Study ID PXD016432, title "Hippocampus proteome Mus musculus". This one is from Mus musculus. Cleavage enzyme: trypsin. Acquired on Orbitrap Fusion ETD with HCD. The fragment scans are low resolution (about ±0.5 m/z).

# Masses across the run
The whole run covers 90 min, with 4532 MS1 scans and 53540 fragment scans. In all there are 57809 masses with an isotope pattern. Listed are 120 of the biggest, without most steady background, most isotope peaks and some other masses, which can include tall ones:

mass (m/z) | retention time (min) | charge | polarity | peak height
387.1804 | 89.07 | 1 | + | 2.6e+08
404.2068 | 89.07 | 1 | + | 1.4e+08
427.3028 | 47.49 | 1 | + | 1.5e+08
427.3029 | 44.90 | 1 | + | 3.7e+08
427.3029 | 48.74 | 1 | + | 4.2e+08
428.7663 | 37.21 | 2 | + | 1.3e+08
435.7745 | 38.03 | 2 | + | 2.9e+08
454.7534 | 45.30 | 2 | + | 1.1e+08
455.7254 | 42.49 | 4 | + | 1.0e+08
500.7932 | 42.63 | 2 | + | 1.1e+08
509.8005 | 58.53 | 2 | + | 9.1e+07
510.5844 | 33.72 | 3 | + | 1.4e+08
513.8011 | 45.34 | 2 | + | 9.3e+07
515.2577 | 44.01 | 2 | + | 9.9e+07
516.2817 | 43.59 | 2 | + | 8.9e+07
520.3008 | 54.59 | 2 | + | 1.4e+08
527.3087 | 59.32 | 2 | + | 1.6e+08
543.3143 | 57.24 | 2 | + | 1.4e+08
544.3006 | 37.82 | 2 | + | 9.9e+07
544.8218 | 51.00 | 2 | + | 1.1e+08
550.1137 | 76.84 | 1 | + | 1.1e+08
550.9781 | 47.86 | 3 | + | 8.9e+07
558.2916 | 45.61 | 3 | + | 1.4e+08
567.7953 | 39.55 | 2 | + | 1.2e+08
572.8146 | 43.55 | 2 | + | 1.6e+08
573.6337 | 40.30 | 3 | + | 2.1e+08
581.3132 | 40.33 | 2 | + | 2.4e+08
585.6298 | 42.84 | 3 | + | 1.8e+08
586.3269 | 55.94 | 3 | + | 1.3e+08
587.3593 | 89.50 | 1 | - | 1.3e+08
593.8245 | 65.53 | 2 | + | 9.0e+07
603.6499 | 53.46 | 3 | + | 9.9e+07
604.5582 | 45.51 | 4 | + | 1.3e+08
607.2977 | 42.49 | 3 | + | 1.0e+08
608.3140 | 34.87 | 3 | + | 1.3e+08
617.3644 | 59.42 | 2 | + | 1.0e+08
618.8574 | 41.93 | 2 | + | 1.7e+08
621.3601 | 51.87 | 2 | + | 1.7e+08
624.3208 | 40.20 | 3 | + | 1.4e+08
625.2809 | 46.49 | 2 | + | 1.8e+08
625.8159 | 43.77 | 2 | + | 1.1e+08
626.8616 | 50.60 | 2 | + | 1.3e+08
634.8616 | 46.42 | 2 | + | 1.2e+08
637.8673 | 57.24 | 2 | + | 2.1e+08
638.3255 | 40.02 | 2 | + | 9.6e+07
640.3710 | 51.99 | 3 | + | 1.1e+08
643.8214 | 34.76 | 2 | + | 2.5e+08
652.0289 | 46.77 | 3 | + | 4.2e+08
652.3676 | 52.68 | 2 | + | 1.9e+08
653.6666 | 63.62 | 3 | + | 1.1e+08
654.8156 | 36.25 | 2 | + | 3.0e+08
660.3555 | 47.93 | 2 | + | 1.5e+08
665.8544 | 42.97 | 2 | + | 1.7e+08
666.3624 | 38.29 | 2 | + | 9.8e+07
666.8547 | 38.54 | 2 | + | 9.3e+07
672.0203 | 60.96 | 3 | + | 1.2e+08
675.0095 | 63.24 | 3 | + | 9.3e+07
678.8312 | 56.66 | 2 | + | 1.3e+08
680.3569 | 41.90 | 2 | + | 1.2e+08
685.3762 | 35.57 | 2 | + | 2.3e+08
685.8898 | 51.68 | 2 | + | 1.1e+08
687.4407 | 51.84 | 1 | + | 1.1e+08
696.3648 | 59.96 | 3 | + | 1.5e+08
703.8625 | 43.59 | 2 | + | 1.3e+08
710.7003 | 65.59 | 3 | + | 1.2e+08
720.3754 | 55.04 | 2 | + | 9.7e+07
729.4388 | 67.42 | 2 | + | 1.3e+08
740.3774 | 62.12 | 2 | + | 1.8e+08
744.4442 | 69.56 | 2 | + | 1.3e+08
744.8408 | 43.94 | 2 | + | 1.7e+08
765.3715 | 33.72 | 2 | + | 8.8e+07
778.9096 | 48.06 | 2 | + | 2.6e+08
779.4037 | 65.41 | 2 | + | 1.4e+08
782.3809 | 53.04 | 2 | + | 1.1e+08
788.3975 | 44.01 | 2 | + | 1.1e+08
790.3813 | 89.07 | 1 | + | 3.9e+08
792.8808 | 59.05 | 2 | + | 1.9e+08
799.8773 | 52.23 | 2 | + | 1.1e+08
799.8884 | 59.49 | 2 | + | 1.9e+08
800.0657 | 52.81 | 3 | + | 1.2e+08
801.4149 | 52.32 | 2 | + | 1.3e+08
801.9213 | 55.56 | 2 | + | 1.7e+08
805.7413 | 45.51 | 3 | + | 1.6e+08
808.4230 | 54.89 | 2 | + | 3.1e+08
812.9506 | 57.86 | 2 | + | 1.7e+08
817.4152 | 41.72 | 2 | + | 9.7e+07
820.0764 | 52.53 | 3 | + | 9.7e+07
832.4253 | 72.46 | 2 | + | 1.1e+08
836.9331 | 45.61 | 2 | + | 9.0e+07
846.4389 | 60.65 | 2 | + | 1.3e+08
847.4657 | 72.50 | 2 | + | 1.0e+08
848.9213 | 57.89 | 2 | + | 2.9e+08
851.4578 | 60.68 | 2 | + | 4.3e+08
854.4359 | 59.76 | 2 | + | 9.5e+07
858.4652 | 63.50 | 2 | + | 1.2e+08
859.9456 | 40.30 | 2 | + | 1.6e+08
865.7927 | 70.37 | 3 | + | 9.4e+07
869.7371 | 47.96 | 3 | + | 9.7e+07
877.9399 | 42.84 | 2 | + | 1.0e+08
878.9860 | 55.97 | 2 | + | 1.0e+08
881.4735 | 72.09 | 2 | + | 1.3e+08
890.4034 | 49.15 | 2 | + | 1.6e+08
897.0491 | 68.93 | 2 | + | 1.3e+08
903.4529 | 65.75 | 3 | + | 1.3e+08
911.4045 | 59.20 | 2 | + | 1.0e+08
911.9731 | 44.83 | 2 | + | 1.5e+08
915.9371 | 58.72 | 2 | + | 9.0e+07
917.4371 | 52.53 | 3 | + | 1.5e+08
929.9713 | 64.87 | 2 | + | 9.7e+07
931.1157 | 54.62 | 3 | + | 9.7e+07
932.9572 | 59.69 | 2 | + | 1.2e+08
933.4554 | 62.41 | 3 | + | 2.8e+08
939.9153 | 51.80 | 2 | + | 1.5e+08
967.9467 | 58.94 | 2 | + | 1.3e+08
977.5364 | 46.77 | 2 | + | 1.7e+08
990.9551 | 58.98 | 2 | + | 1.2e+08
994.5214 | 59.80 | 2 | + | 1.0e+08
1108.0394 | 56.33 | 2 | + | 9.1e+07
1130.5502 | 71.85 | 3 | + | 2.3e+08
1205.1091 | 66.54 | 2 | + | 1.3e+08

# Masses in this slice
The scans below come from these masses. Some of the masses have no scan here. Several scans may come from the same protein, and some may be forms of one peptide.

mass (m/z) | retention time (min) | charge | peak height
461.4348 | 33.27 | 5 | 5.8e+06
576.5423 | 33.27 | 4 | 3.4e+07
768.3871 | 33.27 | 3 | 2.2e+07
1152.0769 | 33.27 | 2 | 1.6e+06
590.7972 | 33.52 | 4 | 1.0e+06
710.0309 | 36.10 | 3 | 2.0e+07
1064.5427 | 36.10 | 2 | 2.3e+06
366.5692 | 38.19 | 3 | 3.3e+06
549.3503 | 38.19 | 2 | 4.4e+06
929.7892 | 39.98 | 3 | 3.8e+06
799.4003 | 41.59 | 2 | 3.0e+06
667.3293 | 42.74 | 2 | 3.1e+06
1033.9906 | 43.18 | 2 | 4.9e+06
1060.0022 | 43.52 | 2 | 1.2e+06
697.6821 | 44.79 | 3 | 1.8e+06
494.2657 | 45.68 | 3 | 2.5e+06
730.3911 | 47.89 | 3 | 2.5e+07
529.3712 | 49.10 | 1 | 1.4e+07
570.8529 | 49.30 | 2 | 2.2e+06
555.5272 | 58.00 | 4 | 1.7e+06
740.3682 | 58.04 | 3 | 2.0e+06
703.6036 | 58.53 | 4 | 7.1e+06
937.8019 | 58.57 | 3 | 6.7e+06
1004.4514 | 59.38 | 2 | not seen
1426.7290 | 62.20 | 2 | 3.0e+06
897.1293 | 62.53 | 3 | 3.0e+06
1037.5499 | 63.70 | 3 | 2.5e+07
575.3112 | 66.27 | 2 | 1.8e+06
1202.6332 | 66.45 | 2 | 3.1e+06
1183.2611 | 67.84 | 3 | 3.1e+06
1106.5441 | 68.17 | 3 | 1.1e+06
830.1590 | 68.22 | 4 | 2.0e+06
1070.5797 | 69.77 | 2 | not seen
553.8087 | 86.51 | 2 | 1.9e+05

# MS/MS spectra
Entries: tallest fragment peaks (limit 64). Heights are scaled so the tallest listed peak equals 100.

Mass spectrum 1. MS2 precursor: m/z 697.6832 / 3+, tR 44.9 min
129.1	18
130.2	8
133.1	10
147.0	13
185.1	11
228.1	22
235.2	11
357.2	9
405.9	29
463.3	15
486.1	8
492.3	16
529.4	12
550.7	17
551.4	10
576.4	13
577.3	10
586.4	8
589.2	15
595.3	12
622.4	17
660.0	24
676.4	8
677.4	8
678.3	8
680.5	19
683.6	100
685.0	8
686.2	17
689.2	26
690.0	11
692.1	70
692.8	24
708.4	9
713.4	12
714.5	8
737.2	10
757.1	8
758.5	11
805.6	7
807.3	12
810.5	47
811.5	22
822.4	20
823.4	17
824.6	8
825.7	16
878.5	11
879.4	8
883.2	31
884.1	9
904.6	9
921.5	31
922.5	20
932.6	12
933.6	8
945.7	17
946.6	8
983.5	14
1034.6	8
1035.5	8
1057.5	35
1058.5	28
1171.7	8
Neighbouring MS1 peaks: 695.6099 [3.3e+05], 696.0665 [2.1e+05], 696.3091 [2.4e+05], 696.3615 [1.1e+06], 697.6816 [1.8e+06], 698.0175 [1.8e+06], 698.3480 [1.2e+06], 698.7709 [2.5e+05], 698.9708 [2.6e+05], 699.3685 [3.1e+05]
Candidate: APEGETQPMVEVDIFISTK
Certainty: strong, 90%
From: Amyloid-beta A4 precursor protein-binding family A member 3 (Apba3, O88888)
Fragment annotation:
y(1)-H2O	129.1
y(1)	147.0
y(5)	595.3
b(13)-H2O^2+	683.6
b(13)^2+	692.8
y(6)	708.4
b(7)	713.4
y(7)-H2O	805.6
b(8)	810.5
b(8) iso1	811.5
b(15)^2+	822.4
y(8)-H2O	904.6

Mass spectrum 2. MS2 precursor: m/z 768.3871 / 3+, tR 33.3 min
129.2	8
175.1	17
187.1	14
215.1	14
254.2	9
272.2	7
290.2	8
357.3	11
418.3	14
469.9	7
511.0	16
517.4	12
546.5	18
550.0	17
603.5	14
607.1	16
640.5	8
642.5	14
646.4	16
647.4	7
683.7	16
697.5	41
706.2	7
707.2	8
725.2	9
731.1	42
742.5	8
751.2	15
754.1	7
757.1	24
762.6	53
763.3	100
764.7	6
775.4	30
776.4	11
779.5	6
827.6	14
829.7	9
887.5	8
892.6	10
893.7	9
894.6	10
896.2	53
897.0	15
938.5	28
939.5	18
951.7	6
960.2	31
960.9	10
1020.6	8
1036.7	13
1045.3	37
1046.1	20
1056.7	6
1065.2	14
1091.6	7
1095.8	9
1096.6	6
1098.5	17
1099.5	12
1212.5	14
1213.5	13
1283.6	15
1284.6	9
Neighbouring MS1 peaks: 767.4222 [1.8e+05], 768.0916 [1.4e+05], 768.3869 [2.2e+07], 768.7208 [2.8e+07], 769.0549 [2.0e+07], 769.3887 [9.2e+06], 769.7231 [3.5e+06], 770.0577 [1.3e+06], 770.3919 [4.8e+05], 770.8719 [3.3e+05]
Candidate: LTGIKHELQANC(cam)YEEVKDR
Certainty: very strong, 99%
From: Cofilin-1 (Cfl1, P18760)
Fragment annotation:
y(1)	175.1
a(2)	187.1
b(2)	215.1
b(3)-H2O	254.2
y(2)	290.2
y(3)	418.3
y(7)^2+	469.9
b(9)^2+	511.0
y(4)	517.4
b(10)^2+	546.5
y(8)^2+	550.0
b(11)^2+	603.5
y(9)^2+	607.1
y(15)^3+	640.5
y(10)^2+	642.5
y(5)	646.4
y(5) iso1	647.4
b(12)^2+	683.7
y(11)^2+	706.2
y(18)^3+	731.1
y(12)-H2O^2+	754.1
y(12)^2+	763.3
b(13)^2+	764.7
y(6)	775.4
y(6) iso1	776.4
b(7)	779.5
y(13)^2+	827.6
b(14)^2+	829.7
b(8)	892.6
y(14)^2+	896.2
y(7)	938.5
y(7) iso1	939.5
y(15)^2+	960.2
b(9)	1020.6
y(17)^2+	1045.3
b(18)^2+	1065.2
b(10)	1091.6
y(18)^2+	1095.8
y(8)	1098.5
y(8) iso1	1099.5
y(9)	1212.5
y(9) iso1	1213.5
y(10)	1283.6
y(10) iso1	1284.6

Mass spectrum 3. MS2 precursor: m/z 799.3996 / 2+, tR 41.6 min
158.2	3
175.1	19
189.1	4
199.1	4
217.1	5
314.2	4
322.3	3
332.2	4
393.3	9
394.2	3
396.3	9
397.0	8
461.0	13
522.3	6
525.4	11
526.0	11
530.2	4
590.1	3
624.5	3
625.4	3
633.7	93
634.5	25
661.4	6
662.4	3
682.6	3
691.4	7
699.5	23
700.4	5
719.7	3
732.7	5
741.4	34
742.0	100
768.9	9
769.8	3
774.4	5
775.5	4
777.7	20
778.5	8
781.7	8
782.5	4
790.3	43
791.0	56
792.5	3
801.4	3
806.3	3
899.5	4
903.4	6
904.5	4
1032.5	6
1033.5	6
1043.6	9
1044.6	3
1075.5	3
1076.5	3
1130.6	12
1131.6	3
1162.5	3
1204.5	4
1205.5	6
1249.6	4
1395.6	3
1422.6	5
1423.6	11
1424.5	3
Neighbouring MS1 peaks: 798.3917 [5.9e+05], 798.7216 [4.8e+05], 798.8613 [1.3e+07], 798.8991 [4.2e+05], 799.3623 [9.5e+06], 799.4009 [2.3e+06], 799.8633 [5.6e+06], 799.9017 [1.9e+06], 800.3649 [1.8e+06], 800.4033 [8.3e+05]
Candidate: (carb)-GTEHSGSTVPSILNR
Certainty: very weak, 35%
From: V-type proton ATPase 116 kDa subunit a 1 (Atp6v0a1, Q9Z1G4), if the peptide is right
Fragment annotation:
y(1)-NH3	158.2
y(1)	175.1
y(10)^2+	522.3
y(6)	699.5
y(6) iso1	700.4
p-H2O^2+	790.3
y(10)	1043.6
y(10) iso1	1044.6
y(11)	1130.6
y(11) iso1	1131.6
y(12)-H2O	1249.6
a(14)	1395.6
b(14)	1423.6
b(14) iso1	1424.5

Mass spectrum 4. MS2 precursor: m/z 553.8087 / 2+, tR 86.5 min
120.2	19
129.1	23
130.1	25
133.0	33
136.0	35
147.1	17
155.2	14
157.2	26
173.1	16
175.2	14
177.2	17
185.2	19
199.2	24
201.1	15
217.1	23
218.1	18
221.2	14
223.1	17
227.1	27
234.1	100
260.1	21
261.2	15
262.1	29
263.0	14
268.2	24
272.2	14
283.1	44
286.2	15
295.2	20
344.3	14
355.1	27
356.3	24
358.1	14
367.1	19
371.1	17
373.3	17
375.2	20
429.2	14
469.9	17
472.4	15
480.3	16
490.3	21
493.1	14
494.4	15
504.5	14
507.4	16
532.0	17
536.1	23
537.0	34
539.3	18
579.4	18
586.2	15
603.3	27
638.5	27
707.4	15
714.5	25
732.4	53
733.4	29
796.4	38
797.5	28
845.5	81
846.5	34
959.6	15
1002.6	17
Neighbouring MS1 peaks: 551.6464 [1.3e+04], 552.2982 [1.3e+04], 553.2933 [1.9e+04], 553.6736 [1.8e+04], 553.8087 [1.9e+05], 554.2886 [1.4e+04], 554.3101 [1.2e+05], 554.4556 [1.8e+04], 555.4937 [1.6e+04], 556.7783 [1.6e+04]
Candidate: NFLELTELK
Certainty: very strong, 98%
From: V-type proton ATPase 116 kDa subunit a 1 (Atp6v0a1, Q9Z1G4)
Fragment annotation:
imm. F	120.2
y(1)-H2O	129.1
y(1)-NH3	130.1
y(1)	147.1
a(2)	234.1
y(2)	260.1
b(2)	262.1
b(3)-NH3	358.1
b(3)	375.2
y(4)	490.3
y(5)	603.3
y(6)	732.4
y(6) iso1	733.4
y(7)	845.5
y(7) iso1	846.5

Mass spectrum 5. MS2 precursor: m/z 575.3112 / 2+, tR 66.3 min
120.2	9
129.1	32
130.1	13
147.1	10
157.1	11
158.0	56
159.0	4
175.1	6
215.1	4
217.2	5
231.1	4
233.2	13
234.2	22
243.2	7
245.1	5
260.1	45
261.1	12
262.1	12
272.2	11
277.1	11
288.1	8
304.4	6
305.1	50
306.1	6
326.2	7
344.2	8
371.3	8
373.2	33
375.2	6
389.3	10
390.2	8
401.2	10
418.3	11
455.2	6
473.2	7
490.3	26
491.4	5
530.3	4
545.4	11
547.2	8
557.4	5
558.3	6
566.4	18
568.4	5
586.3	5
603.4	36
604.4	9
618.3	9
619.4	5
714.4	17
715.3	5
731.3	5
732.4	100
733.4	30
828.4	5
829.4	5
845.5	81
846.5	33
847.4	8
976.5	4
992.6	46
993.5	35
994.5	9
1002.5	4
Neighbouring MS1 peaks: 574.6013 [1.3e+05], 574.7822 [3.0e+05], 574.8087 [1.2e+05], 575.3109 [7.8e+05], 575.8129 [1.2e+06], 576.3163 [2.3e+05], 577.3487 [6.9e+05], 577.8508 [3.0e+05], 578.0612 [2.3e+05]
Compared with scan 4, this peptide measures about 43.00 Da heavier. The peaks in common include that scan's y(1), y(2), y(4), y(5), y(6) and y(7). Shifted by that mass: scan 4's b(2) to 305.1, b(3) to 418.3.
Candidate: (carb)-NFLELTELK
Certainty: strong, 90%
From: V-type proton ATPase 116 kDa subunit a 1 (Atp6v0a1, Q9Z1G4)
Fragment annotation:
imm. F	120.2
y(1)-H2O	129.1
y(1)	147.1
b(1)	158.0
y(2)-NH3	243.2
y(2)	260.1
a(2)	277.1
b(2)-NH3	288.1
b(2)	305.1
y(3)-H2O	371.3
y(3)	389.3
b(3)-NH3	401.2
b(3)	418.3
y(4)-NH3	473.2
y(4)	490.3
y(4) iso1	491.4
b(4)-NH3	530.3
b(4)	547.2
p-H2O^2+	566.4
y(5)-NH3	586.3
y(5)	603.4
y(5) iso1	604.4
y(6)-H2O	714.4
y(6)	732.4
y(6) iso1	733.4
y(7)	845.5
y(7) iso1	846.5
y(8)	992.6
y(8) iso1	993.5

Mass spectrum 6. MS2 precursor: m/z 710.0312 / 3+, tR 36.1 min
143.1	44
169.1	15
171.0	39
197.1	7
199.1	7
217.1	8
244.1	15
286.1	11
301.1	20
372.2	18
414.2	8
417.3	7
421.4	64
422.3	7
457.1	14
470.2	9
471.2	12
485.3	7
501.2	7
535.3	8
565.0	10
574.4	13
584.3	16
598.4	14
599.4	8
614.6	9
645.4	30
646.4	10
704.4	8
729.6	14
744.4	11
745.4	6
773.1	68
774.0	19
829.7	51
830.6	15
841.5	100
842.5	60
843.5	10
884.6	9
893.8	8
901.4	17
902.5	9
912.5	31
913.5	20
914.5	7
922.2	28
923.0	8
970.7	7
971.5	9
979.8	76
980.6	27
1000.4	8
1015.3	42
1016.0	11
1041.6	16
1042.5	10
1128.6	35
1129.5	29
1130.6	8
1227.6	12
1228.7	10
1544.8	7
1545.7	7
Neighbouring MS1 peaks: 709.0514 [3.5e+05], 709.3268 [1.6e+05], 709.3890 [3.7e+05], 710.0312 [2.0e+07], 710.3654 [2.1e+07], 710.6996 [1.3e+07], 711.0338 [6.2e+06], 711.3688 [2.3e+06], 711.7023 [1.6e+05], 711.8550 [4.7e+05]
Candidate: VADGQISTEVSEAPVASDKPK
Certainty: very strong, 99%
From: Sodium- and chloride-dependent GABA transporter 1 (Slc6a1, P31648)
Fragment annotation:
a(2)	143.1
b(2)	171.0
y(2)	244.1
b(3)	286.1
y(3)	372.2
y(8)^2+	421.4
y(9)^2+	457.1
y(4)-NH3	470.2
b(5)	471.2
b(10)^2+	501.2
b(11)-H2O^2+	535.3
y(11)^2+	565.0
y(5)	574.4
b(6)	584.3
y(12)^2+	614.6
y(6)	645.4
y(6) iso1	646.4
y(14)^2+	729.6
y(7)	744.4
y(7) iso1	745.4
y(15)^2+	773.1
y(16)^2+	829.7
y(8)	841.5
y(8) iso1	842.5
y(17)-H2O^2+	884.6
y(17)^2+	893.8
b(9)	901.4
b(9) iso1	902.5
y(9)	912.5
y(9) iso1	913.5
y(18)^2+	922.2
y(19)^2+	979.8
b(10)	1000.4
y(20)^2+	1015.3
y(10)	1041.6
y(10) iso1	1042.5
y(11)	1128.6
y(11) iso1	1129.5
y(12)	1227.6
y(12) iso1	1228.7
y(15)	1544.8
y(15) iso1	1545.7

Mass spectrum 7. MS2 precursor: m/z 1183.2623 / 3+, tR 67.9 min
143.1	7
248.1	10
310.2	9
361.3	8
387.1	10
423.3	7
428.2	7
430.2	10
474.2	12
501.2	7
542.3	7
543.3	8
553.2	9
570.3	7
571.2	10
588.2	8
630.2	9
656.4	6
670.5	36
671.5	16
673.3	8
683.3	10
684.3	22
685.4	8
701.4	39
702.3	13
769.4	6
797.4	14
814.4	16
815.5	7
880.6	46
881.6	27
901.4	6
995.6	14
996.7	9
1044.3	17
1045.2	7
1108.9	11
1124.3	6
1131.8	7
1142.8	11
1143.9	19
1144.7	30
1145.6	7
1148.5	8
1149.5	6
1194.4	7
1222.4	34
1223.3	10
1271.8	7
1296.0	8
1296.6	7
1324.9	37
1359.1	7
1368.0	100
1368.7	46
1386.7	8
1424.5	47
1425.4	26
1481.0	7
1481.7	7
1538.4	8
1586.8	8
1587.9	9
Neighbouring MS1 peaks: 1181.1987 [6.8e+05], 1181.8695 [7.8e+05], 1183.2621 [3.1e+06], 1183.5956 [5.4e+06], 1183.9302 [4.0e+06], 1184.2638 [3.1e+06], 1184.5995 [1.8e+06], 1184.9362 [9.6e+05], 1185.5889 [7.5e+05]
Candidate: AAEDSNLISGFGVAEGSEKVAEDEFDPIPVLITK
Certainty: very strong, 99%
From: AP2-associated protein kinase 1 (Aak1, Q3UHJ0)
Fragment annotation:
b(2)	143.1
y(2)	248.1
y(3)	361.3
b(4)	387.1
b(5)	474.2
b(6)-H2O	570.3
b(6)-NH3	571.2
b(6)	588.2
y(6)	670.5
y(6) iso1	671.5
a(7)	673.3
b(7)-H2O	683.3
b(7)-NH3	684.3
b(7)-NH3 iso1	685.4
b(7)	701.4
b(7) iso1	702.3
b(8)-NH3	797.4
b(8)	814.4
b(8) iso1	815.5
y(8)	880.6
y(8) iso1	881.6
b(9)	901.4
y(9)	995.6
y(9) iso1	996.7
y(19)^2+	1044.3
y(20)^2+	1108.9
y(10)	1142.8
y(21)^2+	1143.9
y(23)^2+	1222.4
y(11)	1271.8
y(24)^2+	1296.0
y(26)^2+	1368.0
y(12)-H2O	1368.7
y(12)	1386.7
y(27)^2+	1424.5
y(28)^2+	1481.0
y(14)	1586.8

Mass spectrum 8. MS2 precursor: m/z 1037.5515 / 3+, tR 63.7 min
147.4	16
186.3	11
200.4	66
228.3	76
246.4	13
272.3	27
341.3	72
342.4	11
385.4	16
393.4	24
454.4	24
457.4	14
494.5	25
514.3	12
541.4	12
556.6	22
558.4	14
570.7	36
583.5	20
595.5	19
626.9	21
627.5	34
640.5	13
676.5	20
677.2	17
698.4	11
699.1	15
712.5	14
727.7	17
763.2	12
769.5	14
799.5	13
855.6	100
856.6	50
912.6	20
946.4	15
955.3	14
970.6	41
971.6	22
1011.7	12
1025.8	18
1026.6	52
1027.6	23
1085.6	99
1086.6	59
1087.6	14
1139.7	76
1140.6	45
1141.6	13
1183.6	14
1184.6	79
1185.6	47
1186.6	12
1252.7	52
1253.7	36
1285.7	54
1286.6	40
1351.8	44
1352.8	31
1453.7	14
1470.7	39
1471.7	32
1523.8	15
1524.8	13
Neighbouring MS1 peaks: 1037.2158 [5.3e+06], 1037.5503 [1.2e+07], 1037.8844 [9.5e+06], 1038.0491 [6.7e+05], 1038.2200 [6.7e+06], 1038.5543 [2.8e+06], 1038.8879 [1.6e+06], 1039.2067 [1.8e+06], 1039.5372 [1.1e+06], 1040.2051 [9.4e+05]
Candidate: no confident match

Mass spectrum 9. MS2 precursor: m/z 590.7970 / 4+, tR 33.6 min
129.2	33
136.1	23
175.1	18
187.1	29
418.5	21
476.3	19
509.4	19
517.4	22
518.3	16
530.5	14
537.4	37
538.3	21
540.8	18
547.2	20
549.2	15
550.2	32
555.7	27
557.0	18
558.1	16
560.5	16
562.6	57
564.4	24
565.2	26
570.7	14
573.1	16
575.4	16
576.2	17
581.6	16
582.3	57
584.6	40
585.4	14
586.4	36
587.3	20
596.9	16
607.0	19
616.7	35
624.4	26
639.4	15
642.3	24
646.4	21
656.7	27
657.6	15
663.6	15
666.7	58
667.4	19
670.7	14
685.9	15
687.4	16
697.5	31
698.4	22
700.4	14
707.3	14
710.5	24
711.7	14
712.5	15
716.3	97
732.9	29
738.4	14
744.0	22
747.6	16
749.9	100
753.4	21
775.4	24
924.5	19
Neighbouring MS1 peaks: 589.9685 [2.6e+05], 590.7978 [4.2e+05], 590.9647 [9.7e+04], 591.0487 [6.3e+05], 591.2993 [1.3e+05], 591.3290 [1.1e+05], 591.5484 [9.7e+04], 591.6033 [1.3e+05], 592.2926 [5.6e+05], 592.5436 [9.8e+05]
Candidate: (cam)-LTGIKHELQANC(cam)YEEVKDR
Certainty: very weak, 35%
Close rivals: LTGIKH(cam)ELQANC(cam)YEEVKDR (very weak, 25%); LTGIKHE(cam)LQANC(cam)YEEVKDR (very weak, 5%)
The site of the modification is ambiguous.
From: Cofilin-1 (Cfl1, P18760), if the peptide is right
Fragment annotation (best match):
imm. Y	136.1
y(1)	175.1
y(4)	517.4
p-H2O^4+	586.4
y(9)^2+	607.0
y(10)^2+	642.3
y(5)	646.4
y(17)^3+ or y(11)-H2O^2+	697.5
b(6)	707.3
y(6)	775.4

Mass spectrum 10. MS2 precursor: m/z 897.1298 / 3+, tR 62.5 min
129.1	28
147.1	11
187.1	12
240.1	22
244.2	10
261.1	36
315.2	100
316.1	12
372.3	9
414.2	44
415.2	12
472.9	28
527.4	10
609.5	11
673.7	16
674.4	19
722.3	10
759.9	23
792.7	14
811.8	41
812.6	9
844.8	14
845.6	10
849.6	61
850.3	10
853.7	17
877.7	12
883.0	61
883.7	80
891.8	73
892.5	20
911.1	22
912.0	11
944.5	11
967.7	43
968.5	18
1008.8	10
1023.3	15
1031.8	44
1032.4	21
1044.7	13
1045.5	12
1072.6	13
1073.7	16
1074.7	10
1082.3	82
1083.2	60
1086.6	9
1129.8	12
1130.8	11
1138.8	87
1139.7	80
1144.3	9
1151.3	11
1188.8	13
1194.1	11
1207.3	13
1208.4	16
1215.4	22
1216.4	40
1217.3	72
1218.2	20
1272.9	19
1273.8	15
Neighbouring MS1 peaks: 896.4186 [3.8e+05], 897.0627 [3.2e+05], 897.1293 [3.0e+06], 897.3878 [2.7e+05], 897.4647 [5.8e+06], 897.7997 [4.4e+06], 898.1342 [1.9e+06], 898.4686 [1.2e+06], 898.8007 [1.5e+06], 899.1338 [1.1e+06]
Candidate: (carb)-TIGVITKLDLMDEGTDARDVLENK
Certainty: strong, 90%
From: Dynamin-1 (Dnm1, P39053) (or a close relative)
Fragment annotation:
y(1)-H2O	129.1
y(1)	147.1
b(2)-H2O	240.1
y(2)-NH3	244.2
y(2)	261.1
b(3)	315.2
b(4)	414.2
b(4) iso1	415.2
y(8)^2+	472.9
b(5)	527.4
y(11)^2+	609.5
y(12)^2+	673.7
y(21)^3+	792.7
y(22)^3+	811.8
y(23)^3+	849.6
y(15)^2+	853.7
y(16)^2+	911.1
y(8)	944.5
y(17)^2+	967.7
y(18)^2+	1031.8
b(19)^2+	1044.7
y(19)^2+	1082.3
y(20)^2+	1138.8
b(22)^2+	1215.4
y(22)^2+	1216.4

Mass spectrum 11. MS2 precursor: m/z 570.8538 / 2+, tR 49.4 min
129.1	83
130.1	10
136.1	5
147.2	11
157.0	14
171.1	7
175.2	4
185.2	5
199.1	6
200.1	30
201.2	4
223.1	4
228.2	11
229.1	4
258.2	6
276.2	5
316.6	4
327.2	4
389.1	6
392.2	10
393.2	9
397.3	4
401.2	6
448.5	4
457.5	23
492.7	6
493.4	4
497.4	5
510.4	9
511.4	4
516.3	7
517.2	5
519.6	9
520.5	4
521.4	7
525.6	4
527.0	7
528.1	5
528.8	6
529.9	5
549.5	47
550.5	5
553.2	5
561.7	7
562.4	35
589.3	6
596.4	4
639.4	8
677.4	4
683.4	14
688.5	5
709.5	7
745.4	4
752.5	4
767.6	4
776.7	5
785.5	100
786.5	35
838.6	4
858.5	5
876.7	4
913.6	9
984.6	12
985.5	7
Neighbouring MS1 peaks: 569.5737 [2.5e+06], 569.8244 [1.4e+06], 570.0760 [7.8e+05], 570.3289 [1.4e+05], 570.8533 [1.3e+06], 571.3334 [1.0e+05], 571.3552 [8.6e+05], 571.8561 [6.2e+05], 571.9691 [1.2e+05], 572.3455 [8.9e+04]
Candidate: (carb)-IAKPVSLLEK
Certainty: strong, 90%
From: Myc box-dependent-interacting protein 1 (Bin1, O08539)
Fragment annotation:
a(1)	129.1
y(1)	147.2
b(1)	157.0
a(2)	200.1
b(2)	228.2
y(2)-H2O	258.2
y(2)	276.2
y(8)^2+	457.5
y(5)	589.3
b(6)	639.4
y(6)	688.5
b(7)	752.5
y(7)-H2O	767.6
y(7)	785.5
y(7) iso1	786.5
y(8)	913.6
y(9)	984.6
y(9) iso1	985.5

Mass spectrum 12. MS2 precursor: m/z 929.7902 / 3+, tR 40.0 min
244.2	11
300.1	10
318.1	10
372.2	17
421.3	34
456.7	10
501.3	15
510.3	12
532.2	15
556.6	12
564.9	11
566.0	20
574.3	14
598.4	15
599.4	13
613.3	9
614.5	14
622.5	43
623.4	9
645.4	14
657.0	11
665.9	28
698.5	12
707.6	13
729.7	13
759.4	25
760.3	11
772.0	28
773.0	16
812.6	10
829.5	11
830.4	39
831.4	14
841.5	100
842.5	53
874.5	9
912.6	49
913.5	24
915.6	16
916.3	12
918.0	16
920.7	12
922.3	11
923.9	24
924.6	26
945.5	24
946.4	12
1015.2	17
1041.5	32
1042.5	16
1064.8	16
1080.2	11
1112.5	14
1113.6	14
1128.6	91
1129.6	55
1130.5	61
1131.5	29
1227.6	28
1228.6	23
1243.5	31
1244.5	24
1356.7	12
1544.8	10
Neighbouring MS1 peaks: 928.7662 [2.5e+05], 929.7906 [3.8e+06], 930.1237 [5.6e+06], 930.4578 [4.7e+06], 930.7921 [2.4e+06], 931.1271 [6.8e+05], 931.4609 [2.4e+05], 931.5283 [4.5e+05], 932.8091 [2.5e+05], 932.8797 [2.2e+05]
Against scan 6, the neutral mass is about 659.28 Da heavier. The peaks in common include that scan's y(11)^2+, y(12), y(12)^2+, y(14)^2+, y(15), y(16)^2+, y(18)^2+ and y(20)^2+. Moved by the same mass: that scan's b(3) to 945.5 (b(9) here), b(5) to 1130.5 (b(11) here), b(6) to 1243.5 (b(12) here).
Candidate: (carb)-ATDNSKVADGQISTEVSEAPVASDKPK
Certainty: moderate, 75%
From: Sodium- and chloride-dependent GABA transporter 1 (Slc6a1, P31648), if the peptide is right
Fragment annotation:
y(2)	244.2
y(3)	372.2
y(8)^2+	421.3
b(5)	532.2
y(11)^2+	564.9
b(11)^2+	566.0
y(5)	574.3
y(12)^2+	614.5
b(12)^2+	622.5
y(6)	645.4
b(13)-H2O^2+	657.0
b(13)^2+	665.9
y(14)^2+	729.7
b(7)	759.4
b(7) iso1	760.3
b(15)-H2O^2+	772.0
y(16)^2+	829.5
b(8) or b(16)^2+	830.4
y(8)	841.5
y(8) iso1	842.5
y(9)	912.6
y(9) iso1	913.5
y(18)^2+	922.3
p-H2O^3+	923.9
b(9)	945.5
b(9) iso1	946.4
y(20)^2+	1015.2
y(10)	1041.5
y(10) iso1	1042.5
y(21)^2+	1064.8
b(11)-H2O	1112.5
y(11)	1128.6
y(11) iso1	1129.6
b(11)	1130.5
b(11) iso1	1131.5
y(12)	1227.6
y(12) iso1	1228.6
b(12)	1243.5
b(12) iso1	1244.5
y(13)	1356.7
y(15)	1544.8

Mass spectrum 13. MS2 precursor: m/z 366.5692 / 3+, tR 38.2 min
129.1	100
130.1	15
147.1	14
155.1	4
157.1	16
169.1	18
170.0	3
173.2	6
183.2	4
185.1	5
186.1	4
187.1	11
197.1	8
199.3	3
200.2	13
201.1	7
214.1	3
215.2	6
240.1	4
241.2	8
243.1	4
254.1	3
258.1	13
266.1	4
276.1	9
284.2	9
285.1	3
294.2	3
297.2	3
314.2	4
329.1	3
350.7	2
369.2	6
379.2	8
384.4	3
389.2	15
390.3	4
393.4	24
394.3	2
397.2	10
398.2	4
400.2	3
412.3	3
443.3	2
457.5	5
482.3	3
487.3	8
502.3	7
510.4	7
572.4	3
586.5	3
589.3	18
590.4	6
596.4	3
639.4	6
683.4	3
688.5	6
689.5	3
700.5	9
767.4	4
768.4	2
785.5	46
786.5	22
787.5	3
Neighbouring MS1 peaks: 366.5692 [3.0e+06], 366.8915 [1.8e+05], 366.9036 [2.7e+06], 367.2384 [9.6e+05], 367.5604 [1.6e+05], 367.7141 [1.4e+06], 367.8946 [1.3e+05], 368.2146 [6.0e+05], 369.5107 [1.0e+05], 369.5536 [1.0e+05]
Against scan 11, this peptide measures about 43.01 Da lighter. Recurring here: scan 11's y(1), y(2), y(5), y(6) and y(7). Shifted by that mass: scan 11's b(2) to 185.1, b(6) to 596.4.
Candidate: IAKPVSLLEK
Certainty: very strong, 99%
From: Myc box-dependent-interacting protein 1 (Bin1, O08539)
Fragment annotation:
y(1)-H2O	129.1
y(1)	147.1
b(3)^2+ or a(2)	157.1
b(2)	185.1
y(2)-H2O	258.1
y(2)	276.1
y(3)	389.2
y(3) iso1	390.3
y(7)^2+	393.4
y(4)	502.3
y(5)	589.3
y(5) iso1	590.4
b(6)	596.4
y(6)	688.5
y(6) iso1	689.5
y(7)	785.5
y(7) iso1	786.5

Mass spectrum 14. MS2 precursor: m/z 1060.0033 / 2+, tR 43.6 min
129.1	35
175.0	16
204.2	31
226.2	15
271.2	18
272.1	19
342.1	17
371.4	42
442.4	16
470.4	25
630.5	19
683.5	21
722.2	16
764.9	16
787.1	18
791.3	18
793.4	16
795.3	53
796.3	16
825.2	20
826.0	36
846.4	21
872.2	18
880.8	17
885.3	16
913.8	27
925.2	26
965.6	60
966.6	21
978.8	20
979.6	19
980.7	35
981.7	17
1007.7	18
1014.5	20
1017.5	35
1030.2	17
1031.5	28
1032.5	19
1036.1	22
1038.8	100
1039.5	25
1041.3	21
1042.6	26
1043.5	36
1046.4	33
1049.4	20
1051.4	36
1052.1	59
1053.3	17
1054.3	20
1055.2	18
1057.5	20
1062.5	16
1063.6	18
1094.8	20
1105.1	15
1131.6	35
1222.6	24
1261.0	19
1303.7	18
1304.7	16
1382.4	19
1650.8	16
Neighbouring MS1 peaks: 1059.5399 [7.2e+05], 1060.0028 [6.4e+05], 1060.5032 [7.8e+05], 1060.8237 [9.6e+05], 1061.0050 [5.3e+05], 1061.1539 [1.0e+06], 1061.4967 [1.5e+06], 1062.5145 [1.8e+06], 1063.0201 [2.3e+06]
Candidate: (carb)-VQAQHDYTATDTDELQLK
Certainty: weak, 40%
From: Myc box-dependent-interacting protein 1 (Bin1, O08539), if the peptide is right
Fragment annotation:
y(1)-H2O	129.1
b(2)	271.2
b(3)	342.1
a(4)	442.4
b(4)	470.4
y(5)	630.5
b(6)	722.2
y(7)	846.4
b(7)	885.3
y(16)^2+	925.2
b(9)-H2O	1039.5
p-H2O^2+	1051.4
b(9)	1057.5
y(9)	1062.5

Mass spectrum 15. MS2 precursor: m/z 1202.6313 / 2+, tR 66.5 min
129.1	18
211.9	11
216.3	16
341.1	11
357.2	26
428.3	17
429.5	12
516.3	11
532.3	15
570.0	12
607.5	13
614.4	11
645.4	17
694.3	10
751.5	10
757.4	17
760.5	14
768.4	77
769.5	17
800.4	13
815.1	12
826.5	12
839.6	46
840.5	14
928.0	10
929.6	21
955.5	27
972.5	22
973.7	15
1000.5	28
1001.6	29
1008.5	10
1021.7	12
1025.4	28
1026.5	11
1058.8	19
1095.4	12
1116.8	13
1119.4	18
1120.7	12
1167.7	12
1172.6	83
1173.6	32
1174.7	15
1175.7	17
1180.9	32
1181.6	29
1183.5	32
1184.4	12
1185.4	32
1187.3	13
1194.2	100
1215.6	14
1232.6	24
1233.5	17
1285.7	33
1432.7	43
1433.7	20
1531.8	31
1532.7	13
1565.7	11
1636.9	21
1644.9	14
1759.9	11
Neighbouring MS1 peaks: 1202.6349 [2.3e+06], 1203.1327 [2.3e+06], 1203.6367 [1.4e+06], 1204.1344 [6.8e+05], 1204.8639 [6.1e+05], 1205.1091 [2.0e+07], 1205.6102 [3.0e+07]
Candidate: (carb)-ESKKEDLVFIFWAPENAPLK
Certainty: weak, 40%
Close rivals: ESK(carb)KEDLVFIFWAPENAPLK (very weak, 25%); ESKK(carb)EDLVFIFWAPENAPLK (very weak, 20%)
The site of the modification is ambiguous.
From: Cofilin-1 (Cfl1, P18760)
Fragment annotation (best match):
y(1)-H2O	129.1
y(3)	357.2
y(4)	428.3
b(4)	516.3
b(5)	645.4
y(13)-H2O^2+	757.4
b(6)	760.5
y(7)	768.4
y(7) iso1	769.5
y(8)	839.6
y(8) iso1	840.5
b(8)-NH3	955.5
b(8)	972.5
b(8) iso1	973.7
y(9)-NH3	1008.5
y(9)	1025.4
y(9) iso1	1026.5
y(19)^2+	1116.8
b(9)	1119.4
y(10)	1172.6
y(10) iso1	1173.6
b(10)-NH3	1215.6
b(10)	1232.6
b(10) iso1	1233.5
y(11)	1285.7
y(12)	1432.7
y(12) iso1	1433.7
y(13)	1531.8
y(13) iso1	1532.7
b(12)	1565.7
b(13)	1636.9
y(14)	1644.9
y(15)	1759.9

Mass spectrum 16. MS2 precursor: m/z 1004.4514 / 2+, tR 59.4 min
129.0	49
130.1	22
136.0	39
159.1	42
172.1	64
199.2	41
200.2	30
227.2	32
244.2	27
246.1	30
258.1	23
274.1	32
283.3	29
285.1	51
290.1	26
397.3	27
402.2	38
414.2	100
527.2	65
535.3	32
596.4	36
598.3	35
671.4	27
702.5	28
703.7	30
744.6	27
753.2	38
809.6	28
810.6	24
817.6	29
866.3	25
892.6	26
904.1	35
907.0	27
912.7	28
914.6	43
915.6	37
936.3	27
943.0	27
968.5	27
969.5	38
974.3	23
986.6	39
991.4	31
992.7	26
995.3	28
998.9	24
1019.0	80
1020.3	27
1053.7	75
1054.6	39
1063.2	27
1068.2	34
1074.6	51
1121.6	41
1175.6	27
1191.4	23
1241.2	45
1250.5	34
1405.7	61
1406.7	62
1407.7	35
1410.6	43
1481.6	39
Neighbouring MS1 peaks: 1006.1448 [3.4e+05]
Candidate: (carb)-QLELAC(cam)ETQEEVDSWK
Certainty: strong, 90%
From: Dynamin-1 (Dnm1, P39053)
Fragment annotation:
y(1)-H2O	129.0
imm. W	159.1
b(1)	172.1
b(2)	285.1
b(3)-NH3	397.3
b(3)	414.2
b(4)	527.2
y(4)	535.3
b(5)	598.3
y(7)	892.6
p-H2O^2+	995.3
y(9)	1121.6
y(10)	1250.5
y(11)	1410.6
y(12)	1481.6

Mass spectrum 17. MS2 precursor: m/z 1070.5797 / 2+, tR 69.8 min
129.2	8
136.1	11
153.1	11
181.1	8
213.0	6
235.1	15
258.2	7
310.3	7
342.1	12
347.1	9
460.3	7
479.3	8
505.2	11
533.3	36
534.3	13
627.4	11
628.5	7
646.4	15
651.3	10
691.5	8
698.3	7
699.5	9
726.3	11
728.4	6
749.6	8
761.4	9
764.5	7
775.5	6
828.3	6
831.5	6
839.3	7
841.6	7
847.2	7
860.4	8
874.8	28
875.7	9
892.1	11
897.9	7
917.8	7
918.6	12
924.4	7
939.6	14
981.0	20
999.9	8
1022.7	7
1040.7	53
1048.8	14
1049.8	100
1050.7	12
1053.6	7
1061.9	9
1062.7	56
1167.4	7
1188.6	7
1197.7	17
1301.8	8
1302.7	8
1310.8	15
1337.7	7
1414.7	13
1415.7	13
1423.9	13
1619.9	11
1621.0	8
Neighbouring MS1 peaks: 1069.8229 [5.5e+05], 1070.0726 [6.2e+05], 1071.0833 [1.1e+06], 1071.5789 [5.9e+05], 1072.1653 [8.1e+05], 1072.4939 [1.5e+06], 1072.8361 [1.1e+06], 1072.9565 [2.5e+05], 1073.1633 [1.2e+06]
Candidate: (carb)-VYSPHVLNLTLVDLPGMTK
Certainty: moderate, 65%
From: Dynamin-1 (Dnm1, P39053), if the peptide is right
Fragment annotation:
y(1)-H2O	129.2
imm. Y	136.1
y(5)	533.3
y(5) iso1	534.3
b(5)	627.4
y(6)	646.4
y(12)^2+	651.3
a(6)	698.3
b(6)	726.3
y(7)	761.4
b(7)	839.3
y(8)	860.4
y(16)^2+	874.8
y(18)^2+	999.9
p-H2O^2+	1061.9
b(10)	1167.4
y(12)	1301.8
y(12) iso1	1302.7
y(13)	1414.7
y(13) iso1	1415.7

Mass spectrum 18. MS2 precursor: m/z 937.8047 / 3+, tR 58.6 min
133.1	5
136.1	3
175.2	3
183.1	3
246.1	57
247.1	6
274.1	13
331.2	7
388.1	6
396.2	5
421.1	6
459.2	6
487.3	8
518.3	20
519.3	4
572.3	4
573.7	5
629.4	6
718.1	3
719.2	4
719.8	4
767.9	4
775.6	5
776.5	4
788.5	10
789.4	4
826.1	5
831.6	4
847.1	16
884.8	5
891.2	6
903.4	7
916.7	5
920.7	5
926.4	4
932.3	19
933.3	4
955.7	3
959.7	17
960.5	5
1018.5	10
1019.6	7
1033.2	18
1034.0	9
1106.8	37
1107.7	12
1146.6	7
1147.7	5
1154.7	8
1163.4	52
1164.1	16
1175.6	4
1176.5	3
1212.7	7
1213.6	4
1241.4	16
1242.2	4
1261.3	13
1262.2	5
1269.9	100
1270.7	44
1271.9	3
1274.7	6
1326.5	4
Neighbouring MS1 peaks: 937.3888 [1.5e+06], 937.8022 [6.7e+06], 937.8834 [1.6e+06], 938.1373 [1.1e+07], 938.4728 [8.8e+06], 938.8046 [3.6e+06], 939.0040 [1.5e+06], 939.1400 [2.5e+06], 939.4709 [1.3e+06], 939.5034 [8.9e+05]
Candidate: C(cam)IGGVIFFHETLYQKDDNGVPFVR
Certainty: very strong, 99%
From: Fructose-bisphosphate aldolase C (Aldoc, P05063)
Fragment annotation:
a(1)	133.1
imm. Y	136.1
y(1)	175.2
a(2)	246.1
y(2) or b(2)	274.1
b(3)	331.2
b(4)	388.1
b(5)	487.3
y(4)	518.3
y(4) iso1	519.3
y(7)	788.5
y(7) iso1	789.4
y(22)^3+ or b(22)^3+	847.1
y(15)^2+	891.2
y(8)	903.4
y(16)^2+	959.7
y(9)	1018.5
y(9) iso1	1019.6
y(17)^2+	1033.2
y(18)^2+	1106.8
y(10)	1146.6
y(19)^2+	1163.4
y(20)^2+	1212.7
y(21)^2+	1241.4
y(22)^2+ or b(22)^2+	1269.9
y(11)	1274.7

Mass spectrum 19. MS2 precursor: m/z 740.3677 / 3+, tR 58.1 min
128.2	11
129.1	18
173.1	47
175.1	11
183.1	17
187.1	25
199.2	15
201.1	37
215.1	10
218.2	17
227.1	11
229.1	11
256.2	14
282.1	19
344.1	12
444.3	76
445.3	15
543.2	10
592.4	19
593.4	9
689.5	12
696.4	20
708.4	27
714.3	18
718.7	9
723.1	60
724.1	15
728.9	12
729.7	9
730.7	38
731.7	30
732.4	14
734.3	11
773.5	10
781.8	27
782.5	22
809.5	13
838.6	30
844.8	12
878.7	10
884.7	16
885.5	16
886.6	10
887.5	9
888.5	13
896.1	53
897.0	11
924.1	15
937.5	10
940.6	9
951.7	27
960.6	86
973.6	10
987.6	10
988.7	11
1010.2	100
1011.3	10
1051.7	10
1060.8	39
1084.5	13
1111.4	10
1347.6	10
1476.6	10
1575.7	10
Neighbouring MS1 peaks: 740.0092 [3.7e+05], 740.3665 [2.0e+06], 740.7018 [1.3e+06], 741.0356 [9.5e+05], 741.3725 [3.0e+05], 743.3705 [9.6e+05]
Candidate: VTVEDLFSEDFKIHDPEAK
Certainty: very strong, 99%
From: A-type potassium channel modulatory protein DPP6 (Dpp6, Q9Z218)
Fragment annotation:
y(1)-H2O	129.1
a(2)	173.1
b(2)-H2O	183.1
b(2)	201.1
y(2)	218.2
b(3)-H2O	282.1
y(4)	444.3
y(4) iso1	445.3
y(9)^2+	543.2
y(6)	696.4
y(12)^2+	708.4
p-H2O^3+	734.3
y(13)^2+	781.8
y(7)	809.5
y(14)^2+	838.6
b(15)^2+	888.5
y(15)^2+	896.1
y(8)	937.5
y(16)-H2O^2+	951.7
y(16)^2+	960.6
y(17)^2+	1010.2
y(18)-H2O^2+	1051.7
y(18)^2+	1060.8
y(9)	1084.5

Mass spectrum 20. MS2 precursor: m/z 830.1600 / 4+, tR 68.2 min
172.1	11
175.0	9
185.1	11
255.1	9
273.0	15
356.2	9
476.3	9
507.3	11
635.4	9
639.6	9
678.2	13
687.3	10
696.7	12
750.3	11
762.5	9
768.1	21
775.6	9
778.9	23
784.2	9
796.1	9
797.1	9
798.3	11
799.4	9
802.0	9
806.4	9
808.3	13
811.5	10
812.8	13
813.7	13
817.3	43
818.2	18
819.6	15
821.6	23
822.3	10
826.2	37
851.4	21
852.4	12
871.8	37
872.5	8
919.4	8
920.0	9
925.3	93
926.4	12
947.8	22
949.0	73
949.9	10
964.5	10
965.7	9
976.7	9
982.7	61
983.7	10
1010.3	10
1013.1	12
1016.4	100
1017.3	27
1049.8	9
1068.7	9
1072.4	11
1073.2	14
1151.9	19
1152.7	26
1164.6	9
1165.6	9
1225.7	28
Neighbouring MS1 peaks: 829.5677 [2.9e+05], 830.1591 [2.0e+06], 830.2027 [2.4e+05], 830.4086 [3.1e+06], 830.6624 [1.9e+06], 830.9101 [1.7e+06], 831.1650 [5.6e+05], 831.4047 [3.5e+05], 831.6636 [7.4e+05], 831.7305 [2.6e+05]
Candidate: NGTTTAC(cam)YFGTIHTDSSLILAEITDKFGQR
Certainty: very strong, 99%
From: Guanine deaminase (Gda, Q9R111)
Fragment annotation:
b(2)	172.1
y(1)	175.0
b(3)-H2O	255.1
b(3)	273.0
b(4)-H2O	356.2
y(4)	507.3
y(5)	635.4
y(11)^2+	639.6
y(6)	750.3
y(14)^2+	796.1
y(22)^3+	817.3
y(7)	851.4
y(7) iso1	852.4
y(23)^3+	871.8
y(24)^3+	925.3
y(17)^2+	947.8
y(8) or b(18)^2+	964.5
b(9)	1016.4
b(9) iso1	1017.3
y(28)^3+	1049.8
b(20)-H2O^2+ or y(29)^3+	1068.7
y(19)^2+	1072.4
y(21)^2+	1151.9
y(10)	1164.6
y(10) iso1	1165.6

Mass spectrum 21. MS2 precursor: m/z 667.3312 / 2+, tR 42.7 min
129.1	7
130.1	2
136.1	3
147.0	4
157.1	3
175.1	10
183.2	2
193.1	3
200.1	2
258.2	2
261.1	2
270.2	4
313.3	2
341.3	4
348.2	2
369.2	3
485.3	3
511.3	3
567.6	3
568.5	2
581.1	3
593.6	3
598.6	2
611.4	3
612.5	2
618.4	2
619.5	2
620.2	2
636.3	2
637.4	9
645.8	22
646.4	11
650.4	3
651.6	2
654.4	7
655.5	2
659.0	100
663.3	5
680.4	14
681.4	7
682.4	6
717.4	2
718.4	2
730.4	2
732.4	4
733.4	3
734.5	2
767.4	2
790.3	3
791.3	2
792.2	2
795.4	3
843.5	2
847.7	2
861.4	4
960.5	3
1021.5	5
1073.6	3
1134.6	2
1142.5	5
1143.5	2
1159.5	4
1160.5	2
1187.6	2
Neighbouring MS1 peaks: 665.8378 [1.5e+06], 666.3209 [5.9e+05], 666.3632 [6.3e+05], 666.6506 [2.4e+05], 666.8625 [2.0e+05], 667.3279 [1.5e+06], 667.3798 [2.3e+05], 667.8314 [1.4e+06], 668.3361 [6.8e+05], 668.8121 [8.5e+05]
Candidate: (carb)-RLPEDLYNDR
Certainty: strong, 90%
From: Cytochrome b-c1 complex subunit 7 (Uqcrb, Q9D855)
Fragment annotation:
imm. Y	136.1
y(1)-H2O	157.1
y(1)	175.1
b(1)	200.1
b(2)	313.3
b(5)-H2O	636.3
b(5)-NH3	637.4
b(5)	654.4
b(5) iso1	655.5
y(5)-NH3	663.3
y(5)	680.4
y(5) iso1	681.4
b(6)	767.4
y(6)	795.4
y(8)	1021.5
y(9)	1134.6
b(9)-NH3	1142.5
b(9)-NH3 iso1	1143.5
b(9)	1159.5
b(9) iso1	1160.5

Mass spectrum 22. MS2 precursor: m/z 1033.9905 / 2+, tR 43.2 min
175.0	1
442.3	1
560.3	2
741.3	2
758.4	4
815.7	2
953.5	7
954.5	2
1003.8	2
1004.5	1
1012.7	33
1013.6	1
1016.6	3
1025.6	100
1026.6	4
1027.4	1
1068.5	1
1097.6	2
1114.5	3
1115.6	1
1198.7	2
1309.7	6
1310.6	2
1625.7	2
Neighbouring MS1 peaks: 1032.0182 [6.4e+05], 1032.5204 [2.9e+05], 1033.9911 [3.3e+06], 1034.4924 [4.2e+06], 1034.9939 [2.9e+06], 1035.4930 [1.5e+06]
Candidate: (carb)-RIEGSGDQIDTYELSGGAR
Certainty: weak, 40%
From: Dynamin-1 (Dnm1, P39053), if the peptide is right
Fragment annotation:
y(1)	175.0
b(3)	442.3
y(6)	560.3
b(7)-NH3	741.3
b(7)	758.4
y(9)	953.5
y(9) iso1	954.5
y(10)	1068.5
b(10)-NH3	1097.6
b(10)	1114.5
b(10) iso1	1115.6
y(12)	1309.7
y(12) iso1	1310.6

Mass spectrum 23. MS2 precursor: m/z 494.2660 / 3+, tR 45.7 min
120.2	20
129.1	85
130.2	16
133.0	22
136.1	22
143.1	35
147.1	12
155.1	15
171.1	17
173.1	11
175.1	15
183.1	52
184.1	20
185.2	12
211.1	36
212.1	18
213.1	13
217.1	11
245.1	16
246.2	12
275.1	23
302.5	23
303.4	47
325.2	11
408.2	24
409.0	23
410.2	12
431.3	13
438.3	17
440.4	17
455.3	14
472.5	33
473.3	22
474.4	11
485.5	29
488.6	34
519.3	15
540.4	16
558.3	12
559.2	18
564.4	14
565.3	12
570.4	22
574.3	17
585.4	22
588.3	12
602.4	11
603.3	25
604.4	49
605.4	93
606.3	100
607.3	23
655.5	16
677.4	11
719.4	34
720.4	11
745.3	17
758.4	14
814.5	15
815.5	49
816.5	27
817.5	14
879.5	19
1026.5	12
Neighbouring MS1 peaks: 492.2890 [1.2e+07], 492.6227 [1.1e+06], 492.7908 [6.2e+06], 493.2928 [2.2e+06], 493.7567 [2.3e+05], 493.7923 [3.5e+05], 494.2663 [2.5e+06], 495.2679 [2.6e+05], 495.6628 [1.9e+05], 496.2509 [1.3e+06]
Candidate: (carb)-KAVLFC(cam)LSEDKK
Certainty: weak, 50%
Close rivals: K(carb)AVLFC(cam)LSEDKK (very weak, 20%)
The site of the modification is ambiguous.
From: Cofilin-1 (Cfl1, P18760), if the peptide is right
Fragment annotation (best match):
imm. F	120.2
y(1)-H2O	129.1
y(1)	147.1
y(2)	275.1
b(3)-NH3	325.2
b(7)^2+ or b(4)-NH3	438.3
y(7)^2+	440.4
b(4)	455.3
p-H2O^3+	488.6
y(4)	519.3
y(9)^2+	570.4
y(5)-H2O	588.3
b(5)	602.4
y(5)	606.3
y(5) iso1	607.3
y(11)^2+	655.5
y(6)	719.4
y(6) iso1	720.4
y(7)	879.5
y(8)	1026.5

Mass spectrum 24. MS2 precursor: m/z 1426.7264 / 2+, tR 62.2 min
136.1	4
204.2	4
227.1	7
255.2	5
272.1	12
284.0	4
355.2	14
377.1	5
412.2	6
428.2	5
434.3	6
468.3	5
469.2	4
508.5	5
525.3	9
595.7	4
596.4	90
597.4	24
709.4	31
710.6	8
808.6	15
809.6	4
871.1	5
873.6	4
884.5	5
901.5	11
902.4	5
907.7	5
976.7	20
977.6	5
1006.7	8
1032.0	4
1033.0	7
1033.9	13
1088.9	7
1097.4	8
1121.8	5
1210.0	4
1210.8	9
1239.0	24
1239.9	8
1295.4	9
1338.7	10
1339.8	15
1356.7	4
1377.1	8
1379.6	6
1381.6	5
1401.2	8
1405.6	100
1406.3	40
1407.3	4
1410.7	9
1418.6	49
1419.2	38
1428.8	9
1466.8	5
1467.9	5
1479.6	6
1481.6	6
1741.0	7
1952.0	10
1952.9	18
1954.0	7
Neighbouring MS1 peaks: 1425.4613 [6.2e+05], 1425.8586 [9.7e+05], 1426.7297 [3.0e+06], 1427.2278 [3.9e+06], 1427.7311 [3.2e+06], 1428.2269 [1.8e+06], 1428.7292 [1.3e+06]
Candidate: (carb)-GYLGPEQLPDC(cam)LKGC(cam)DVVVIPAGVPR
Certainty: moderate, 65%
From: Malate dehydrogenase, mitochondrial (Mdh2, P08249), if the peptide is right
Fragment annotation:
imm. Y	136.1
y(2)-NH3	255.2
y(2)	272.1
b(3)	377.1
y(4)	428.2
b(4)	434.3
y(6)	596.4
y(6) iso1	597.4
y(7)	709.4
y(7) iso1	710.6
y(8)	808.6
y(8) iso1	809.6
b(8)-NH3	884.5
b(8)	901.5
b(8) iso1	902.4
y(9)	907.7
y(18)^2+	976.7
y(10)	1006.7
y(19)^2+	1033.0
y(20)^2+	1097.4
y(11)	1121.8
y(22)^2+	1210.0
y(23)^2+	1239.0
y(24)^2+	1295.4
y(13)	1338.7
b(25)^2+	1339.8
y(25)^2+	1377.1
p-NH3^2+	1418.6
y(14)	1466.8
y(14) iso1	1467.9
y(18)	1952.0

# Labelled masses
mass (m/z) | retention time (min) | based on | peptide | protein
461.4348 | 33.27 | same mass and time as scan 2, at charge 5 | LTGIKHELQANC(cam)YEEVKDR | Cfl1
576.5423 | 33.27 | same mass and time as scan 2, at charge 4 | LTGIKHELQANC(cam)YEEVKDR | Cfl1
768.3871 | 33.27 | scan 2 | LTGIKHELQANC(cam)YEEVKDR | Cfl1
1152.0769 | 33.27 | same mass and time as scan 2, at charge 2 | LTGIKHELQANC(cam)YEEVKDR | Cfl1
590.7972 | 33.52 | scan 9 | (cam)-LTGIKHELQANC(cam)YEEVKDR (only a guess) | Cfl1, if the peptide is right
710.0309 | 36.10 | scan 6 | VADGQISTEVSEAPVASDKPK | Slc6a1
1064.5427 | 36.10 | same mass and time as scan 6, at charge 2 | VADGQISTEVSEAPVASDKPK | Slc6a1
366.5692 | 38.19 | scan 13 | IAKPVSLLEK | Bin1
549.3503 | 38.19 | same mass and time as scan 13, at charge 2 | IAKPVSLLEK | Bin1
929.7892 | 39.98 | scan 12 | (carb)-ATDNSKVADGQISTEVSEAPVASDKPK (uncertain) | Slc6a1, if the peptide is right
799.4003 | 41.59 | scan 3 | (carb)-GTEHSGSTVPSILNR (only a guess) | Atp6v0a1, if the peptide is right
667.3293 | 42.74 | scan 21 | (carb)-RLPEDLYNDR | Uqcrb
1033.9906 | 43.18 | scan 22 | (carb)-RIEGSGDQIDTYELSGGAR (only a guess) | Dnm1, if the peptide is right
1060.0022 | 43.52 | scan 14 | (carb)-VQAQHDYTATDTDELQLK (only a guess) | Bin1, if the peptide is right
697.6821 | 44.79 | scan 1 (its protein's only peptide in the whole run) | APEGETQPMVEVDIFISTK | Apba3 (rests on one peptide)
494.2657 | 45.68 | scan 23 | (carb)-KAVLFC(cam)LSEDKK (uncertain) | Cfl1, if the peptide is right
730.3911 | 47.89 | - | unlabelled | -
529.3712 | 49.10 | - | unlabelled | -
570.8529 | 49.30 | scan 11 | (carb)-IAKPVSLLEK | Bin1
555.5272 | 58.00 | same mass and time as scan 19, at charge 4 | VTVEDLFSEDFKIHDPEAK | Dpp6
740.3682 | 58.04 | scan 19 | VTVEDLFSEDFKIHDPEAK | Dpp6
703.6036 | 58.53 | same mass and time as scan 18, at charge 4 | C(cam)IGGVIFFHETLYQKDDNGVPFVR | Aldoc
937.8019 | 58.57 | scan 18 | C(cam)IGGVIFFHETLYQKDDNGVPFVR | Aldoc
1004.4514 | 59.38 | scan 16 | (carb)-QLELAC(cam)ETQEEVDSWK | Dnm1
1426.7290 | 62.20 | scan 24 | (carb)-GYLGPEQLPDC(cam)LKGC(cam)DVVVIPAGVPR (uncertain) | Mdh2, if the peptide is right
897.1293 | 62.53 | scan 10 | (carb)-TIGVITKLDLMDEGTDARDVLENK | Dnm1 (or a close relative)
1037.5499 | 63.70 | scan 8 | unlabelled | -
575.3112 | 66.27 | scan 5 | (carb)-NFLELTELK | Atp6v0a1
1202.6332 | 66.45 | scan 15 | (carb)-ESKKEDLVFIFWAPENAPLK (site uncertain) | Cfl1
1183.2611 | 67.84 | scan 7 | AAEDSNLISGFGVAEGSEKVAEDEFDPIPVLITK | Aak1
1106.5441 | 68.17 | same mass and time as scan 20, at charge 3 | NGTTTAC(cam)YFGTIHTDSSLILAEITDKFGQR | Gda
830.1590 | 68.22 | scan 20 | NGTTTAC(cam)YFGTIHTDSSLILAEITDKFGQR | Gda
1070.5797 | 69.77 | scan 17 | (carb)-VYSPHVLNLTLVDLPGMTK (uncertain) | Dnm1, if the peptide is right
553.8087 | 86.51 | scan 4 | NFLELTELK | Atp6v0a1

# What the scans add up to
- Scans 2 and 15: 2 peptides of Cofilin-1 (Cfl1, P18760). These scans cover residues 93-112 and 128-146 of its 166 residues. Scans 9 and 23 may belong here too.
- Scans 10 and 16: 2 peptides of Dynamin-1 (Dnm1, P39053). These scans cover residues 200-223 and 602-617 of its 867 residues. 1 of the peptides could also come from a close relative. Scans 17 and 22 may belong here too.